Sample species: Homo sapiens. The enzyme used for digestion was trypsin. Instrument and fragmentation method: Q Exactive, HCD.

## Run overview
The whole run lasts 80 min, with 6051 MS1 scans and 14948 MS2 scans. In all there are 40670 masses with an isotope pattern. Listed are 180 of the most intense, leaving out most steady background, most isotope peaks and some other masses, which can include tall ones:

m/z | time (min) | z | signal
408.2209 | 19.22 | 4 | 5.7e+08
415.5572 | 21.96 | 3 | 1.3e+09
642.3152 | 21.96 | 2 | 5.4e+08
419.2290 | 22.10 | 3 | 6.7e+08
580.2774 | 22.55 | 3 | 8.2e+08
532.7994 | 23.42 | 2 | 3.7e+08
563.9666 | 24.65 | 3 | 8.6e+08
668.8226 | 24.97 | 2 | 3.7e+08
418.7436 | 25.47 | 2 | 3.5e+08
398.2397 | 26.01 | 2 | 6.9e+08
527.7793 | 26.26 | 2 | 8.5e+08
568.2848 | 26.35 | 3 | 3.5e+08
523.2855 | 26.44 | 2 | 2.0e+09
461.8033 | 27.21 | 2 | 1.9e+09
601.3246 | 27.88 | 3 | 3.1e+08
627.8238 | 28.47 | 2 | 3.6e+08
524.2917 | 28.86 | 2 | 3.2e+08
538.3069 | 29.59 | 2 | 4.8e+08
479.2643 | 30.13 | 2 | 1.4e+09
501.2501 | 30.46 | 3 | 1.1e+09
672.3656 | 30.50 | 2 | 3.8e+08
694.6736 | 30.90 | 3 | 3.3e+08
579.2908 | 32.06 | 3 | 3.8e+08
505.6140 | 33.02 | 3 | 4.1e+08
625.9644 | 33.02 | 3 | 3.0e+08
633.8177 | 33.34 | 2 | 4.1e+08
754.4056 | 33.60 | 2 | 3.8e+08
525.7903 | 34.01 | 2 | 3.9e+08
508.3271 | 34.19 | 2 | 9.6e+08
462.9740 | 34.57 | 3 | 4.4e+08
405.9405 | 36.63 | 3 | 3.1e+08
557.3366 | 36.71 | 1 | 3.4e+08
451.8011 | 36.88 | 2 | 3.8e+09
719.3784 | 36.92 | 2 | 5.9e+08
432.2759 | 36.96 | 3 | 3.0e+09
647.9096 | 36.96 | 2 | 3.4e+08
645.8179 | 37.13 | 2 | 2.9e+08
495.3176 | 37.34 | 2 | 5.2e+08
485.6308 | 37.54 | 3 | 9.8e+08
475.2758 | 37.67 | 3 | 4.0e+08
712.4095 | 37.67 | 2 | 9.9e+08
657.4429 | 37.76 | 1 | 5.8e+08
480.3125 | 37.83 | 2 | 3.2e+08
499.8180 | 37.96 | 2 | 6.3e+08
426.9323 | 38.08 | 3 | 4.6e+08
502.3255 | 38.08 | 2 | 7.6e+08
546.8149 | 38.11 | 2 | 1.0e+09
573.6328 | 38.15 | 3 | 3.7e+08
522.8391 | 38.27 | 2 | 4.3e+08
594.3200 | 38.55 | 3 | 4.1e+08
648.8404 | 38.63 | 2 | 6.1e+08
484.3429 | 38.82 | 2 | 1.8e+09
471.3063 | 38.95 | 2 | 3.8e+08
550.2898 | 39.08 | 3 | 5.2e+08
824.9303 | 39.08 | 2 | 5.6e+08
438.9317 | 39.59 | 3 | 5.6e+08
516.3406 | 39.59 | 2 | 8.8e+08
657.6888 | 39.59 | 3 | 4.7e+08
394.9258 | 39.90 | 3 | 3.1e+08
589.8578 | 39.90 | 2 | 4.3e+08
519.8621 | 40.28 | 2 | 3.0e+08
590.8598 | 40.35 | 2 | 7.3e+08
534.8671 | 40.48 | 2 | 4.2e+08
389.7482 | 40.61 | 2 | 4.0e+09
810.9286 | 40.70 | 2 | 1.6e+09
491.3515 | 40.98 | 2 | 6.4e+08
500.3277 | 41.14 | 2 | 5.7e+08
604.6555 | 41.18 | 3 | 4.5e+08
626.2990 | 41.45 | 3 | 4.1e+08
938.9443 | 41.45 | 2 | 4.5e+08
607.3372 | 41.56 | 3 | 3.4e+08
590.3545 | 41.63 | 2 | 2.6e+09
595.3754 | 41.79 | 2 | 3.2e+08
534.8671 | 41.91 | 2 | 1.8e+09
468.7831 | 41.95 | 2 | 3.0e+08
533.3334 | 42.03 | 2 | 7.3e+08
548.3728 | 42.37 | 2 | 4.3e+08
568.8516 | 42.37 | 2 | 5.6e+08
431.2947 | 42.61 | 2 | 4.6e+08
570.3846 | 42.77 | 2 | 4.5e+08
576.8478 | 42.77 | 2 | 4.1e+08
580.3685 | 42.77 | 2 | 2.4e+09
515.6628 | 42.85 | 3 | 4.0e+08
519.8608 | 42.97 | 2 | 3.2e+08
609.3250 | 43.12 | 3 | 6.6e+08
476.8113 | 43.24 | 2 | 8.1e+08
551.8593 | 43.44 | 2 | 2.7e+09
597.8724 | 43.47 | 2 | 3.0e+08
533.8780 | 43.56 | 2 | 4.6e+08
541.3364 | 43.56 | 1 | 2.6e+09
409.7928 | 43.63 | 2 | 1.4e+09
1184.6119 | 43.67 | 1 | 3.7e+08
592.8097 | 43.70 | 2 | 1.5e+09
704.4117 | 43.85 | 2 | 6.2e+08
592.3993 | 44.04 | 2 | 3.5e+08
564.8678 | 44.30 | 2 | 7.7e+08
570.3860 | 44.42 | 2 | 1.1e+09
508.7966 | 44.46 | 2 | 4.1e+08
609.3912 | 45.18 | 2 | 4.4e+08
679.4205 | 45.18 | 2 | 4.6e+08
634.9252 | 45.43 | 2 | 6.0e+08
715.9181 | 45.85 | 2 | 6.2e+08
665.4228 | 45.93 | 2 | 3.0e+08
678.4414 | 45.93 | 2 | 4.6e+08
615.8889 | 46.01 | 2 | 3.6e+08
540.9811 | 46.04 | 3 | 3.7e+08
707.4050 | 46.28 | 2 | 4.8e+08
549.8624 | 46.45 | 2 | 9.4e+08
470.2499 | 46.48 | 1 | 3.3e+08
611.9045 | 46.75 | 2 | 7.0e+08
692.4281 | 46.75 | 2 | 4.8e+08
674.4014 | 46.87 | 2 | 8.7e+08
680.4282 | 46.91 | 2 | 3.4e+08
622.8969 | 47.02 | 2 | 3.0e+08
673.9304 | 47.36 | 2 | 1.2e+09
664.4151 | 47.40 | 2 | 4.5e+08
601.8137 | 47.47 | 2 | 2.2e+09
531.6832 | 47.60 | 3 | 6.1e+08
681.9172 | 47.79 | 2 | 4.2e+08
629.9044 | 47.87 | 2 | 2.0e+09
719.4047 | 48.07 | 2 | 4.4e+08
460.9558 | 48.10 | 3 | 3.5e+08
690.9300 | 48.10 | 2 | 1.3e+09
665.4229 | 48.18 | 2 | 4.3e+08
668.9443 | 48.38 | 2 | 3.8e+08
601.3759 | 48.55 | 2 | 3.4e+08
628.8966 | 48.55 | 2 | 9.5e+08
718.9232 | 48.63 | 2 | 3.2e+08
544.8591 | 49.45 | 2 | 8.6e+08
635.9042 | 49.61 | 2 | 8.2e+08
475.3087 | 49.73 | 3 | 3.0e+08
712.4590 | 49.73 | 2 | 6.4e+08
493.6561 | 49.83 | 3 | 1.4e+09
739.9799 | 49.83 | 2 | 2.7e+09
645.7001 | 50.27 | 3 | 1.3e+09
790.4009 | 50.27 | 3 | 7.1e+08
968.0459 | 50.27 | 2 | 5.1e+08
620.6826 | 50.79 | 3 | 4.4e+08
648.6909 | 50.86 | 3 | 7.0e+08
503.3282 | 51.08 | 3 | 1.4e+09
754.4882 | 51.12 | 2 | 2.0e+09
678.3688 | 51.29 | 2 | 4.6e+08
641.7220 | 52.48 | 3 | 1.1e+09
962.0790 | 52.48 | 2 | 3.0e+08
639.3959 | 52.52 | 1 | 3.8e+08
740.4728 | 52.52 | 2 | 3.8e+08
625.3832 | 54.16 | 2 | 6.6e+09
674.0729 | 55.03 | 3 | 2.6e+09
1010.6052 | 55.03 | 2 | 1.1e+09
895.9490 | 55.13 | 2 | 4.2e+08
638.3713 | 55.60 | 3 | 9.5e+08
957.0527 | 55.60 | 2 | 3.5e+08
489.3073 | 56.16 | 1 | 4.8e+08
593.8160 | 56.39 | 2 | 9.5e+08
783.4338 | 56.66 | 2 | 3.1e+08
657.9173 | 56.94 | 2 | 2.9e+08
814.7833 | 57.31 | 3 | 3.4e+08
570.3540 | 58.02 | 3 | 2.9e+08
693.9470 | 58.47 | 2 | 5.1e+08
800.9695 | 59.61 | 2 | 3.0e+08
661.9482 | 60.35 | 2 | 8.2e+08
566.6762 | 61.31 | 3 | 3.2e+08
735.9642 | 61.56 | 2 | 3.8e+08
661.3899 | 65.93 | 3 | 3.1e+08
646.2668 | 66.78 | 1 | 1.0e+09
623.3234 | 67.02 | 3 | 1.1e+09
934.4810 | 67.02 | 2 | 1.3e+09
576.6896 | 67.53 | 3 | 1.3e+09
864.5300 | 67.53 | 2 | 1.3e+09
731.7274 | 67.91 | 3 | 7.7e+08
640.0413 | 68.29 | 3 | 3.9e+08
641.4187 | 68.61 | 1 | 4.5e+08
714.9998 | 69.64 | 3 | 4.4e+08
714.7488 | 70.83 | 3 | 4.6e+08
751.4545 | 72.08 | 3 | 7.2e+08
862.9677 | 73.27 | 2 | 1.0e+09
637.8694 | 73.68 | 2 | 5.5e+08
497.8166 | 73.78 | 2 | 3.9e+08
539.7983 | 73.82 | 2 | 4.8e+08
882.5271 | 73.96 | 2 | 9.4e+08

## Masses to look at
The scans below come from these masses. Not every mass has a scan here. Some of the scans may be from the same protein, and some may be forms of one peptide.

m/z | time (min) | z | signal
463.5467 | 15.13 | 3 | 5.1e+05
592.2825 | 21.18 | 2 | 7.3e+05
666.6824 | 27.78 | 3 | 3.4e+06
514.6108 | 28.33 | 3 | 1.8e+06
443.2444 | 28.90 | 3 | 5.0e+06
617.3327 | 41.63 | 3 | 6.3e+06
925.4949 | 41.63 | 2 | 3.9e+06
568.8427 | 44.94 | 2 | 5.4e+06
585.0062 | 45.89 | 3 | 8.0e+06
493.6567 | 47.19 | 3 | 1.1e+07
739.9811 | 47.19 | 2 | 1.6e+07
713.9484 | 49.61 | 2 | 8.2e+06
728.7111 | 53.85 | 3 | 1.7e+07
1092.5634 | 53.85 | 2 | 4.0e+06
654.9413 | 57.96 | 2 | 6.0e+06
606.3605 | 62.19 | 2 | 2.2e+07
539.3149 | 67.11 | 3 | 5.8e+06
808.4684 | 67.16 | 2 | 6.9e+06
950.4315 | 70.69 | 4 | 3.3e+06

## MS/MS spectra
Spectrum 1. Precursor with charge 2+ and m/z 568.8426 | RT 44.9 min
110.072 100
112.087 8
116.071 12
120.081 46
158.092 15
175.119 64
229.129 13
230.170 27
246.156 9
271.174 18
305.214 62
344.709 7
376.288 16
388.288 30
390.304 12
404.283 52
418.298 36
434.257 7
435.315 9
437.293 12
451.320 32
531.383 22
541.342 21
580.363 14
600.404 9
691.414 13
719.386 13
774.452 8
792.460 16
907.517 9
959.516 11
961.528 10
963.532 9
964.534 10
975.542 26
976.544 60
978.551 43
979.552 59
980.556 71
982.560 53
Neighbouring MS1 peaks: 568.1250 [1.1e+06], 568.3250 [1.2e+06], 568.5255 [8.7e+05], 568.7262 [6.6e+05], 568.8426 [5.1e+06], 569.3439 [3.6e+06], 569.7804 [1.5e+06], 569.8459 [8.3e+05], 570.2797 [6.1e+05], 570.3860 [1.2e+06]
Marked peaks:
y(1) 175.119
y(2) 246.156
y(6) 719.386
b(1) 418.298
b(2) 531.383
b(3) 691.414
b(4) 792.460
y(1)-NH3 158.092
y(2)-NH3 229.129
b(4)-H2O 774.452
a(1) 390.304
immonium R-NH3 112.087
cleaved tag 305.214
Candidate peptides:
1. [+304.2071]-LLC[+57.0215]TVAR [very high, 99%]

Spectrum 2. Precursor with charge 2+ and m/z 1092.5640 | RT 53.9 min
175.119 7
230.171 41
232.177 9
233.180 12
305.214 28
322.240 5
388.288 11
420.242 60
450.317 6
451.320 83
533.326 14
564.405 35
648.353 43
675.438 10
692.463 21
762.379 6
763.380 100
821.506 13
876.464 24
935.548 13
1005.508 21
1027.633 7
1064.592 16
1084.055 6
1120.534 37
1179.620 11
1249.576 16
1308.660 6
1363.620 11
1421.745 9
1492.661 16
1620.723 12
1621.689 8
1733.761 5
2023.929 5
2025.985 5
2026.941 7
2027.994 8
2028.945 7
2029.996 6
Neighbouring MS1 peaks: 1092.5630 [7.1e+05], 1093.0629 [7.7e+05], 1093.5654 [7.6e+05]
Marked peaks:
y(1) 451.320
y(2) 564.405
y(3) 692.463
y(4) 821.506
y(5) 935.548
y(6) 1064.592
y(7) 1179.620
y(8) 1308.660
y(9) 1421.745
b(1) 420.242
b(2) 533.326
b(3) 648.353
b(4) 763.380
b(5) 876.464
b(6) 1005.508
b(7) 1120.534
b(8) 1249.576
b(9) 1363.620
b(10) 1492.661
b(11) 1620.723
y(3)-NH3 675.438
prec-NH3++ 1084.055
cleaved tag 305.214
Candidate peptides:
1. [+304.2071]-DLDDIEDENEQLK[+304.2071] [very high, 99%]

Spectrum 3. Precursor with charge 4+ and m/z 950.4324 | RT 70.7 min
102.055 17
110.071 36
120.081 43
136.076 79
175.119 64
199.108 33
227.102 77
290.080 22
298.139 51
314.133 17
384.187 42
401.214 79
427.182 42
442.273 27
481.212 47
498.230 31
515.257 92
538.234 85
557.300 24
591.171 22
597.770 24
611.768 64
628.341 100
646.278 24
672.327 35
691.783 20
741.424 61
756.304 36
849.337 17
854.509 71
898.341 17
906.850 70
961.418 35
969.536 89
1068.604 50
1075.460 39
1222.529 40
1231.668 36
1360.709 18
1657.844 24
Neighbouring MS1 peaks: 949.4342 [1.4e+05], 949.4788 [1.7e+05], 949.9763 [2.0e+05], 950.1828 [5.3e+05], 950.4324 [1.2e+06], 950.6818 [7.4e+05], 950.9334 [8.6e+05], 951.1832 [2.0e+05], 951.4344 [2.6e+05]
Marked peaks:
y(1) 175.119
y(3) 401.214
y(4) 515.257
y(5) 628.341
y(6) 741.424
y(7) 854.509
y(8) 969.536
y(9) 1068.604
y(10) 1231.668
y(11) 1360.709
y(14) 1657.844
b(1) 442.273
b(2) 557.300
b(3) 672.327
b(6) 961.418
b(6)++ 481.212
b(7) 1075.460
b(7)++ 538.234
b(8) 1222.529
b(8)++ 611.768
b(9)++ 691.783
b(10)++ 756.304
b(12)++ 849.337
b(13)++ 906.850
y(3)-NH3 384.187
y(4)-NH3 498.230
b(13)-NH3++ 898.341
int(PE-CO) 199.108
int(PE) 227.102
int(C[+57.0215]E) 290.080
int(PEA) 298.139
int(SPE) 314.133
int(PEAE) 427.182
immonium E 102.055
immonium H 110.071
immonium F 120.081
immonium Y 136.076
Candidate peptides:
1. [+304.2071]-HDDSSDNFC[+57.0215]EADDIQSPEAEYVDLLLNPER at M+1 [very high, 99%]

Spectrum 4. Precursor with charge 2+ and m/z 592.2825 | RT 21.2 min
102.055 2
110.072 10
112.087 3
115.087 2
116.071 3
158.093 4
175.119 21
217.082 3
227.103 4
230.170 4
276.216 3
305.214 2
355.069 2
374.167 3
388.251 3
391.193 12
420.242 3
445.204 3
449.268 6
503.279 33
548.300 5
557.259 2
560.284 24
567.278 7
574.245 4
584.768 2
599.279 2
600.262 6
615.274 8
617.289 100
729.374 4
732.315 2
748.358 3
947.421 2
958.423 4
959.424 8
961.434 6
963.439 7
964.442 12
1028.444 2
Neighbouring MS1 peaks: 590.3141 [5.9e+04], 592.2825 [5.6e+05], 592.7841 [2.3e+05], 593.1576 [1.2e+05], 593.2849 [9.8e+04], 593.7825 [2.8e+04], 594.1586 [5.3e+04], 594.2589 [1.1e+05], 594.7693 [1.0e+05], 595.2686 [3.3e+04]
Marked peaks:
y(1) 175.119
y(3) 391.193
y(5) 617.289
y(6) 732.315
b(2) 567.278
y(1)-NH3 158.093
y(3)-NH3 374.167
y(5)-H2O 599.279
y(5)-NH3 600.262
b(2)-CH4SO 503.279
b(4)-CH4SO 729.374
prec-CH4SO++ 560.284
int(ES) 217.082
int(PE) 227.103
immonium E 102.055
immonium R-NH3 112.087
cleaved tag 305.214
Candidate peptides:
1. [+304.2071]-M[+15.9949]DPESER [high, 95%]

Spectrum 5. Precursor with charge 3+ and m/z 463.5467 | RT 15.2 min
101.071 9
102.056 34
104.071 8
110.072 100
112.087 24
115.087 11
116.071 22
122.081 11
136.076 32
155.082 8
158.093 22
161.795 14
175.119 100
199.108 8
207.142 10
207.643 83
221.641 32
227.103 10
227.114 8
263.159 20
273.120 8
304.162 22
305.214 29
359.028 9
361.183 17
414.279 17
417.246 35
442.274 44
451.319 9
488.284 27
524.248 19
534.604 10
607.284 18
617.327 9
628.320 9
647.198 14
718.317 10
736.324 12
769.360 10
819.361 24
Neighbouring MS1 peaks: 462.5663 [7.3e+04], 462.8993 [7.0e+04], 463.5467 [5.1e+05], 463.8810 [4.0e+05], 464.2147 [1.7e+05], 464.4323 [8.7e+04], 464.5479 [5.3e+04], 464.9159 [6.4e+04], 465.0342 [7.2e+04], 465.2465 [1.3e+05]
Marked peaks:
y(1) 175.119
y(3) 361.183
y(4) 524.248
b(1) 442.274
b(1)++ 221.641
y(1)-NH3 158.093
y(2)-NH3 273.120
y(5)-CH4SO 607.284
y(6)-CH4SO 736.324
a(1) 414.279
immonium E 102.056
immonium H 110.072
immonium R-NH3 112.087
immonium Y 136.076
cleaved tag 305.214
Candidate peptides:
1. [+304.2071]-HM[+15.9949]EM[+15.9949]YADR [very high, 98%]

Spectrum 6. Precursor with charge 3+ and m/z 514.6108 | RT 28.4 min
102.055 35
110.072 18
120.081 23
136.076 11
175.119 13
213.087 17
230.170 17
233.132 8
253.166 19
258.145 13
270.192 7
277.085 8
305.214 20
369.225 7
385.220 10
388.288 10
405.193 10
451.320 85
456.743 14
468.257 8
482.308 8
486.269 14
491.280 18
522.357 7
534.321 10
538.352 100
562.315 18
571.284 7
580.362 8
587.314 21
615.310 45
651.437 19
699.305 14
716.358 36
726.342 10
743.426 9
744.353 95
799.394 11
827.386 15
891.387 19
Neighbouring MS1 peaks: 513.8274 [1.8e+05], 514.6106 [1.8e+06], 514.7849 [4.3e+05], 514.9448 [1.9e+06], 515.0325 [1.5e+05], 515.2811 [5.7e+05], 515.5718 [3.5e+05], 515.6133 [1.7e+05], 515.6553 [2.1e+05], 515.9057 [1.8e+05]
Marked peaks:
y(1) 451.320
y(2) 538.352
y(3) 651.437
b(2) 270.192
b(3) 385.220
b(4) 486.269
b(5) 615.310
b(6) 744.353
b(7) 891.387
b(2)-NH3 253.166
b(4)-H2O 468.257
b(6)-H2O 726.342
b(7)-CH4SO 827.386
a(5) 587.314
a(6) 716.358
int(EM[+15.9949]) 277.085
immonium E 102.055
cleaved tag 305.214
Candidate peptides:
1. LRDTEEM[+15.9949]LSK[+304.2071] [very high, 99%]

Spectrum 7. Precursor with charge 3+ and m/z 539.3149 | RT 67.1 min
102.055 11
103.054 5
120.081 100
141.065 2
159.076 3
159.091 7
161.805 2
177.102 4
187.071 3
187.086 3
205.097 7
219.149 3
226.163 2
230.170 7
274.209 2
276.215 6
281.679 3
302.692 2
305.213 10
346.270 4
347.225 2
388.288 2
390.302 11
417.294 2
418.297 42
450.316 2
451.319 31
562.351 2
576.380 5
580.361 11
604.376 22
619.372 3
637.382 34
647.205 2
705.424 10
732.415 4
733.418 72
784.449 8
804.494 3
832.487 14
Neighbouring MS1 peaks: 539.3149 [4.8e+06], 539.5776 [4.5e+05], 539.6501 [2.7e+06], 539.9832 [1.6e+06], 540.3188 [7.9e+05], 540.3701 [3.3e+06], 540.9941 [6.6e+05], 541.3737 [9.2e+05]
Marked peaks:
y(1) 451.319
y(1)++ 226.163
y(2) 580.361
y(3) 637.382
y(4) 784.449
b(1) 418.297
b(2) 604.376
b(3) 733.418
b(4) 832.487
y(2)-H2O 562.351
y(2)-H2O++ 281.679
y(3)-H2O 619.372
a(1) 390.302
a(2) 576.380
a(3) 705.424
a(4) 804.494
int(GE-CO) 159.076
int(FG-CO) 177.102
int(GE) 187.071
int(FG) 205.097
immonium E 102.055
immonium F 120.081
immonium W 159.091
cleaved tag 305.213
Candidate peptides:
1. [+304.2071]-LWEVFGEK[+304.2071] [very high, 99%]

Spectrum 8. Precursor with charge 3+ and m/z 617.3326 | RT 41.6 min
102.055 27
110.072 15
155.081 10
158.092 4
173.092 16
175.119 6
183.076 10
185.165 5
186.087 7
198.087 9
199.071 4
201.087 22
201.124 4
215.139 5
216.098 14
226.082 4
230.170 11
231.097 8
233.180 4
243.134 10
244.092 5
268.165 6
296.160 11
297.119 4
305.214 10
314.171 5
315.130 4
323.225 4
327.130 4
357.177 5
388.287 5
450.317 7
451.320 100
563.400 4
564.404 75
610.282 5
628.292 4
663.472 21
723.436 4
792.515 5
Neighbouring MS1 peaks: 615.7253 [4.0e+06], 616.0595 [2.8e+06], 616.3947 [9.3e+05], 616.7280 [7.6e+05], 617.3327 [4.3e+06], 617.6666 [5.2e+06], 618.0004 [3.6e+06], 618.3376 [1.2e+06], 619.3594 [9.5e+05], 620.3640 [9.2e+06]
Marked peaks:
y(1) 451.320
y(2) 564.404
y(3) 663.472
y(4) 792.515
b(2) 201.087
b(3) 314.171
b(6) 628.292
b(2)-H2O 183.076
b(3)-H2O 296.160
b(6)-H2O 610.282
a(1) 102.055
a(2) 173.092
int(NA-CO) 158.092
int(NA) 186.087
int(NT-H2O) 198.087
int(LE-CO) 215.139
int(NT) 216.098
int(EN-H2O) 226.082
int(TE) 231.097
int(LE) 243.134
int(EN) 244.092
int(ENA-H2O) 297.119
int(ENA) 315.130
int(LEN) 357.177
cleaved tag 305.214
Candidate peptides:
1. EALENANTNTEVLK[+304.2071] [very high, 99%]

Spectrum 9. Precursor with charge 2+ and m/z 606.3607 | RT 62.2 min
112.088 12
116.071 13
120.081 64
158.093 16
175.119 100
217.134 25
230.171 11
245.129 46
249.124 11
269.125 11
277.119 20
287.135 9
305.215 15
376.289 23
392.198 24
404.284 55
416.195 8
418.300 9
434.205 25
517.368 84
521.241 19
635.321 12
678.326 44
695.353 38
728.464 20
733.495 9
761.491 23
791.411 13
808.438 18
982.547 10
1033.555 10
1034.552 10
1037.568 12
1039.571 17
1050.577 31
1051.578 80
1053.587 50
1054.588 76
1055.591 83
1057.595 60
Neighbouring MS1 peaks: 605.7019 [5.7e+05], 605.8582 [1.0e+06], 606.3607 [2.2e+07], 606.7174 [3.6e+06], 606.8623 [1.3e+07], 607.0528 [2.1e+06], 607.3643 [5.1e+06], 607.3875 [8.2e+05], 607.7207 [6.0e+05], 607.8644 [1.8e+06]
Marked peaks:
y(1) 175.119
y(5) 695.353
y(6) 808.438
b(1) 404.284
b(2) 517.368
b(4) 761.491
y(1)-NH3 158.093
y(2)-NH3 287.135
y(3)-NH3 434.205
y(5)-NH3 678.326
y(6)-NH3 791.411
a(1) 376.289
a(4) 733.495
int(PF-CO) 217.134
int(PF) 245.129
int(FE-CO) 249.124
int(FE) 277.119
int(PFF) 392.198
int(PFFE) 521.241
immonium R-NH3 112.088
immonium F 120.081
cleaved tag 305.215
Candidate peptides:
1. [+304.2071]-VLPFFER [very high, 98%]

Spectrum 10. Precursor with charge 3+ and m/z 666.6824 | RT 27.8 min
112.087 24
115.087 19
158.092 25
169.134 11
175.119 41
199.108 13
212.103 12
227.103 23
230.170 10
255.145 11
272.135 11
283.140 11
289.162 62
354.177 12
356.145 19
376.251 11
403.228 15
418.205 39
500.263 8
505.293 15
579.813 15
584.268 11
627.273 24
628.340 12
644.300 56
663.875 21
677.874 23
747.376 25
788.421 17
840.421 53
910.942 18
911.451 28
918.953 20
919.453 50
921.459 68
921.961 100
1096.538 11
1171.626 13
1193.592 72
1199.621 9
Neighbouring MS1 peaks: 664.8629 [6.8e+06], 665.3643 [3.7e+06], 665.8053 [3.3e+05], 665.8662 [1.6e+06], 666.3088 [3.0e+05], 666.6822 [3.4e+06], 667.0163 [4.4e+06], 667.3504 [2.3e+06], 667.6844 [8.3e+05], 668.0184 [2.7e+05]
Marked peaks:
y(1) 175.119
y(3) 289.162
y(4) 418.205
y(6) 644.300
y(8) 840.421
y(9) 911.451
y(12) 1096.538
y(13) 1193.592
y(16)++ 747.376
b(1) 376.251
b(2) 505.293
b(5)++ 403.228
b(10)++ 579.813
b(11)++ 628.340
b(12)++ 677.874
y(1)-NH3 158.092
y(3)-NH3 272.135
y(6)-NH3 627.273
b(5)-NH3 788.421
b(8)-NH3++ 500.263
int(PE-CO) 199.108
int(PGG) 212.103
int(PE) 227.103
int(PGGA) 283.140
int(PGGAA) 354.177
int(PEE) 356.145
immonium R-NH3 112.087
Candidate peptides:
1. [+304.2071]-AEGSRPGGAAPVPEEGGR [very high, 99%]

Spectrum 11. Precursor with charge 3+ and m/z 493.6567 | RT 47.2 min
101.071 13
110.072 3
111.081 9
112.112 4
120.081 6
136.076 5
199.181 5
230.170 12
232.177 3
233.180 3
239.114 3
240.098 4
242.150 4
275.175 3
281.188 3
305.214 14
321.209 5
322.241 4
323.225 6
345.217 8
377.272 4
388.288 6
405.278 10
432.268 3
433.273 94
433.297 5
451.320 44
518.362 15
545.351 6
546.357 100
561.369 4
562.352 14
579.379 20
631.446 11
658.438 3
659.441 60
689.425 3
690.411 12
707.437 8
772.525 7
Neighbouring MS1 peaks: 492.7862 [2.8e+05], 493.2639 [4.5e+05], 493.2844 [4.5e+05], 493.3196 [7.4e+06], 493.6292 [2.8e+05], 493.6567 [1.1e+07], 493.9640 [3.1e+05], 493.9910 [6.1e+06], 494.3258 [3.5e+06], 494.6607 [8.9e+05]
Marked peaks:
y(1) 451.320
y(2) 579.379
y(3) 707.437
b(1) 433.273
b(2) 546.357
b(3) 659.441
b(4) 772.525
y(2)-H2O 561.369
y(2)-NH3 562.352
y(3)-H2O 689.425
y(3)-NH3 690.411
a(1) 405.278
a(2) 518.362
a(3) 631.446
int(IQ) 242.150
immonium Q 101.071
cleaved tag 305.214
Candidate peptides:
1. [+304.2071]-QLLIQQK[+304.2071] [high, 95%]

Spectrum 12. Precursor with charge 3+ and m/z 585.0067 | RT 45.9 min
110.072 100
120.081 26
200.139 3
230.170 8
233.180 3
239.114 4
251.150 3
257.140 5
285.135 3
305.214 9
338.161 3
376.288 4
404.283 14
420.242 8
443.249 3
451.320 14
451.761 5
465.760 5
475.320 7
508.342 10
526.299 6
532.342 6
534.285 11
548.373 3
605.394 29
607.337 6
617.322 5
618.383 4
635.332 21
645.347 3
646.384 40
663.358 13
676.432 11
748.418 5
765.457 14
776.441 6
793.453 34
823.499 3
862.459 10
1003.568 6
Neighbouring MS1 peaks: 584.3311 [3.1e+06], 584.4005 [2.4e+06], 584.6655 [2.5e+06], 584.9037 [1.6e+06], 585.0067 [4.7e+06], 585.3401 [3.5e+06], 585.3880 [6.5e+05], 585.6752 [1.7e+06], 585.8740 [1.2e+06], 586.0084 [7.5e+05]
Marked peaks:
y(1) 451.320
y(2) 508.342
y(3) 605.394
y(4) 676.432
y(5) 823.499
b(1) 404.283
b(2) 475.320
b(3) 532.342
b(4) 646.384
b(5) 793.453
b(6)++ 465.760
a(1) 376.288
a(5) 765.457
int(FH-CO) 257.140
int(FH) 285.135
immonium H 110.072
immonium F 120.081
cleaved tag 305.214
Candidate peptides:
1. [+304.2071]-VAGNFHFAPGK[+304.2071] [very high, 99%]

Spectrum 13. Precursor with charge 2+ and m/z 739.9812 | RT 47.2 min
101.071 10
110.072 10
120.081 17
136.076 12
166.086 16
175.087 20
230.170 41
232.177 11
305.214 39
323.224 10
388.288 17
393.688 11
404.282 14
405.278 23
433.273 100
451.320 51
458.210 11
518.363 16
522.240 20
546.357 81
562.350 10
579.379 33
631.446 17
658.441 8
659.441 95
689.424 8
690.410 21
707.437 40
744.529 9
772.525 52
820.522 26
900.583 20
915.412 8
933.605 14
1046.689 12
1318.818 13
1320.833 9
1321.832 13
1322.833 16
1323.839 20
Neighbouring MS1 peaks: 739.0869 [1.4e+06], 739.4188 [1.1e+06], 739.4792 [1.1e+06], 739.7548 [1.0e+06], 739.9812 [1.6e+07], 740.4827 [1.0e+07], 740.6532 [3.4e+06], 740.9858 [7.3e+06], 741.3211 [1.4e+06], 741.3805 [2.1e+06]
The same neutral mass as scan 11, in a different charge state and at about the same time. Shared peaks include that scan's b(1), b(2), b(3), b(4), y(1), y(2) and y(3).
Marked peaks:
y(1) 451.320
y(2) 579.379
y(3) 707.437
y(4) 820.522
y(5) 933.605
y(6) 1046.689
b(1) 433.273
b(2) 546.357
b(3) 659.441
b(4) 772.525
b(5) 900.583
y(2)-NH3 562.350
y(3)-H2O 689.424
y(3)-NH3 690.410
a(1) 405.278
a(2) 518.363
a(3) 631.446
a(4) 744.529
immonium Q 101.071
cleaved tag 305.214
Candidate peptides:
1. [+304.2071]-QLLIQQK[+304.2071] [high, 95%]

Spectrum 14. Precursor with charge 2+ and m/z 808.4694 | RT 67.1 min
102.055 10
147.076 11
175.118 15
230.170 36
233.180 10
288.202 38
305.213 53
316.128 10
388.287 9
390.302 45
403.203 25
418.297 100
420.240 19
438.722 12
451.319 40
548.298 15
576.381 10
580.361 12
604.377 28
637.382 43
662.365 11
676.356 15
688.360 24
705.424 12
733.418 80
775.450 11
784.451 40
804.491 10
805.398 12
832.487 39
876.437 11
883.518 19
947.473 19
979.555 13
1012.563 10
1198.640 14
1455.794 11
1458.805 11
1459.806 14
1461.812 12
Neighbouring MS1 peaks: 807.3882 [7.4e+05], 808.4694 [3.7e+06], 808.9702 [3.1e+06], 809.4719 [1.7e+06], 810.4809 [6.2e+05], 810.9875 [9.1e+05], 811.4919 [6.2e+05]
The same neutral mass as scan 7, at another charge and at about the same time. The peaks in common include that scan's b(1), b(2), b(3), b(4), y(1), y(2), y(3) and y(4).
Marked peaks:
y(1) 451.319
y(2) 580.361
y(3) 637.382
y(4) 784.451
y(5) 883.518
y(6) 1012.563
y(7) 1198.640
b(1) 418.297
b(2) 604.377
b(3) 733.418
b(4) 832.487
b(5) 979.555
a(1) 390.302
a(2) 576.381
a(3) 705.424
a(4) 804.491
int(WE) 316.128
immonium E 102.055
cleaved tag 305.213
Candidate peptides:
1. [+304.2071]-LWEVFGEK[+304.2071] [very high, 99%]

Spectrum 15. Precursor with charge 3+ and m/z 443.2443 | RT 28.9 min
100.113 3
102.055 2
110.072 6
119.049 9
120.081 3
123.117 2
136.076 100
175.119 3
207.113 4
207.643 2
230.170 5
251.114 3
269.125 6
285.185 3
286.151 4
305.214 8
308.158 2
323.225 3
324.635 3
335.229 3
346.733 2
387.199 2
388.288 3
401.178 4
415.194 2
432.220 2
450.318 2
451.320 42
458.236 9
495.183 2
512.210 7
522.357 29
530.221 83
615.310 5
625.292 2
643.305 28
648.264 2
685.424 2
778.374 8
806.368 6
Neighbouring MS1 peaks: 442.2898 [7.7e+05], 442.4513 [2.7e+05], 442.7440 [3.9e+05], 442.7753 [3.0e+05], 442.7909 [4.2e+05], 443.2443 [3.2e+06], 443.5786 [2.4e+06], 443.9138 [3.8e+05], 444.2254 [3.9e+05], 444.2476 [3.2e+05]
Marked peaks:
y(1) 451.320
y(2) 522.357
y(3) 685.424
b(2) 286.151
b(3) 415.194
b(4) 530.221
b(5) 643.305
b(6) 806.368
b(2)-NH3 269.125
b(4)-H2O 512.210
b(5)-H2O 625.292
a(1) 102.055
a(3) 387.199
a(5) 615.310
a(6) 778.374
int(RED) 401.178
immonium Y 136.076
cleaved tag 305.214
Candidate peptides:
1. EREDLYAK[+304.2071] [very high, 99%]

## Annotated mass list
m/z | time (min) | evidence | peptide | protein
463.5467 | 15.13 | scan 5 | [+304.2071]-HM[+15.9949]EM[+15.9949]YADR | ACACA
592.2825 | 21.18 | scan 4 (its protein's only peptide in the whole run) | [+304.2071]-M[+15.9949]DPESER | PBXIP1 (rests on one peptide)
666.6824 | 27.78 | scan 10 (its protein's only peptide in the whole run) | [+304.2071]-AEGSRPGGAAPVPEEGGR | RAB34 (rests on one peptide)
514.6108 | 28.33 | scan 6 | LRDTEEM[+15.9949]LSK[+304.2071] | CHMP4B
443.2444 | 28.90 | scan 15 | EREDLYAK[+304.2071] | EEA1
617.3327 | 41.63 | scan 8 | EALENANTNTEVLK[+304.2071] | CHMP4B
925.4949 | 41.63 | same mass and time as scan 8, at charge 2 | EALENANTNTEVLK[+304.2071] | CHMP4B
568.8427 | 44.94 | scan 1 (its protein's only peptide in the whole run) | [+304.2071]-LLC[+57.0215]TVAR | NCBP1 (rests on one peptide)
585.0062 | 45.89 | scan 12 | [+304.2071]-VAGNFHFAPGK[+304.2071] | ERGIC3
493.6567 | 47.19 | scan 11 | [+304.2071]-QLLIQQK[+304.2071] | EEA1 (or a close relative)
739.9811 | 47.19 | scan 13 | [+304.2071]-QLLIQQK[+304.2071] | EEA1 (or a close relative)
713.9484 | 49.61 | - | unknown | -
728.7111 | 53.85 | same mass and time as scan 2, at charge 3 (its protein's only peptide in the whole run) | [+304.2071]-DLDDIEDENEQLK[+304.2071] | PAWR (rests on one peptide)
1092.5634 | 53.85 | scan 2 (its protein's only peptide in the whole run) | [+304.2071]-DLDDIEDENEQLK[+304.2071] | PAWR (rests on one peptide)
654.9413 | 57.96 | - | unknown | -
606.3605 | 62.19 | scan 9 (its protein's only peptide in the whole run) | [+304.2071]-VLPFFER | ERO1A (rests on one peptide)
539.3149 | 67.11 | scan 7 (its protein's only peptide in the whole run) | [+304.2071]-LWEVFGEK[+304.2071] | ATG16L1 (rests on one peptide)
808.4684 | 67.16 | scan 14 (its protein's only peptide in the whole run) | [+304.2071]-LWEVFGEK[+304.2071] | ATG16L1 (rests on one peptide)
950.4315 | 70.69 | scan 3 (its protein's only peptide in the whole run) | [+304.2071]-HDDSSDNFC[+57.0215]EADDIQSPEAEYVDLLLNPER at M+1 | ERO1A (rests on one peptide)

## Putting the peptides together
- Scans 3 and 9: 2 peptides of ERO1-like protein alpha (ERO1A, Q96HE7). These scans cover residues 158-187 and 318-324 of its 468 residues.
- Scans 6 and 8: 2 peptides of Charged multivesicular body protein 4b (CHMP4B, Q9H444). These scans cover residues 29-38 and 94-107 of its 224 residues.
- Scans 11, 13 and 15: 2 peptides of Early endosome antigen 1 (EEA1, Q15075). These scans cover residues 545-552 and 1166-1172 of its 1411 residues. 1 of the peptides could also come from a close relative.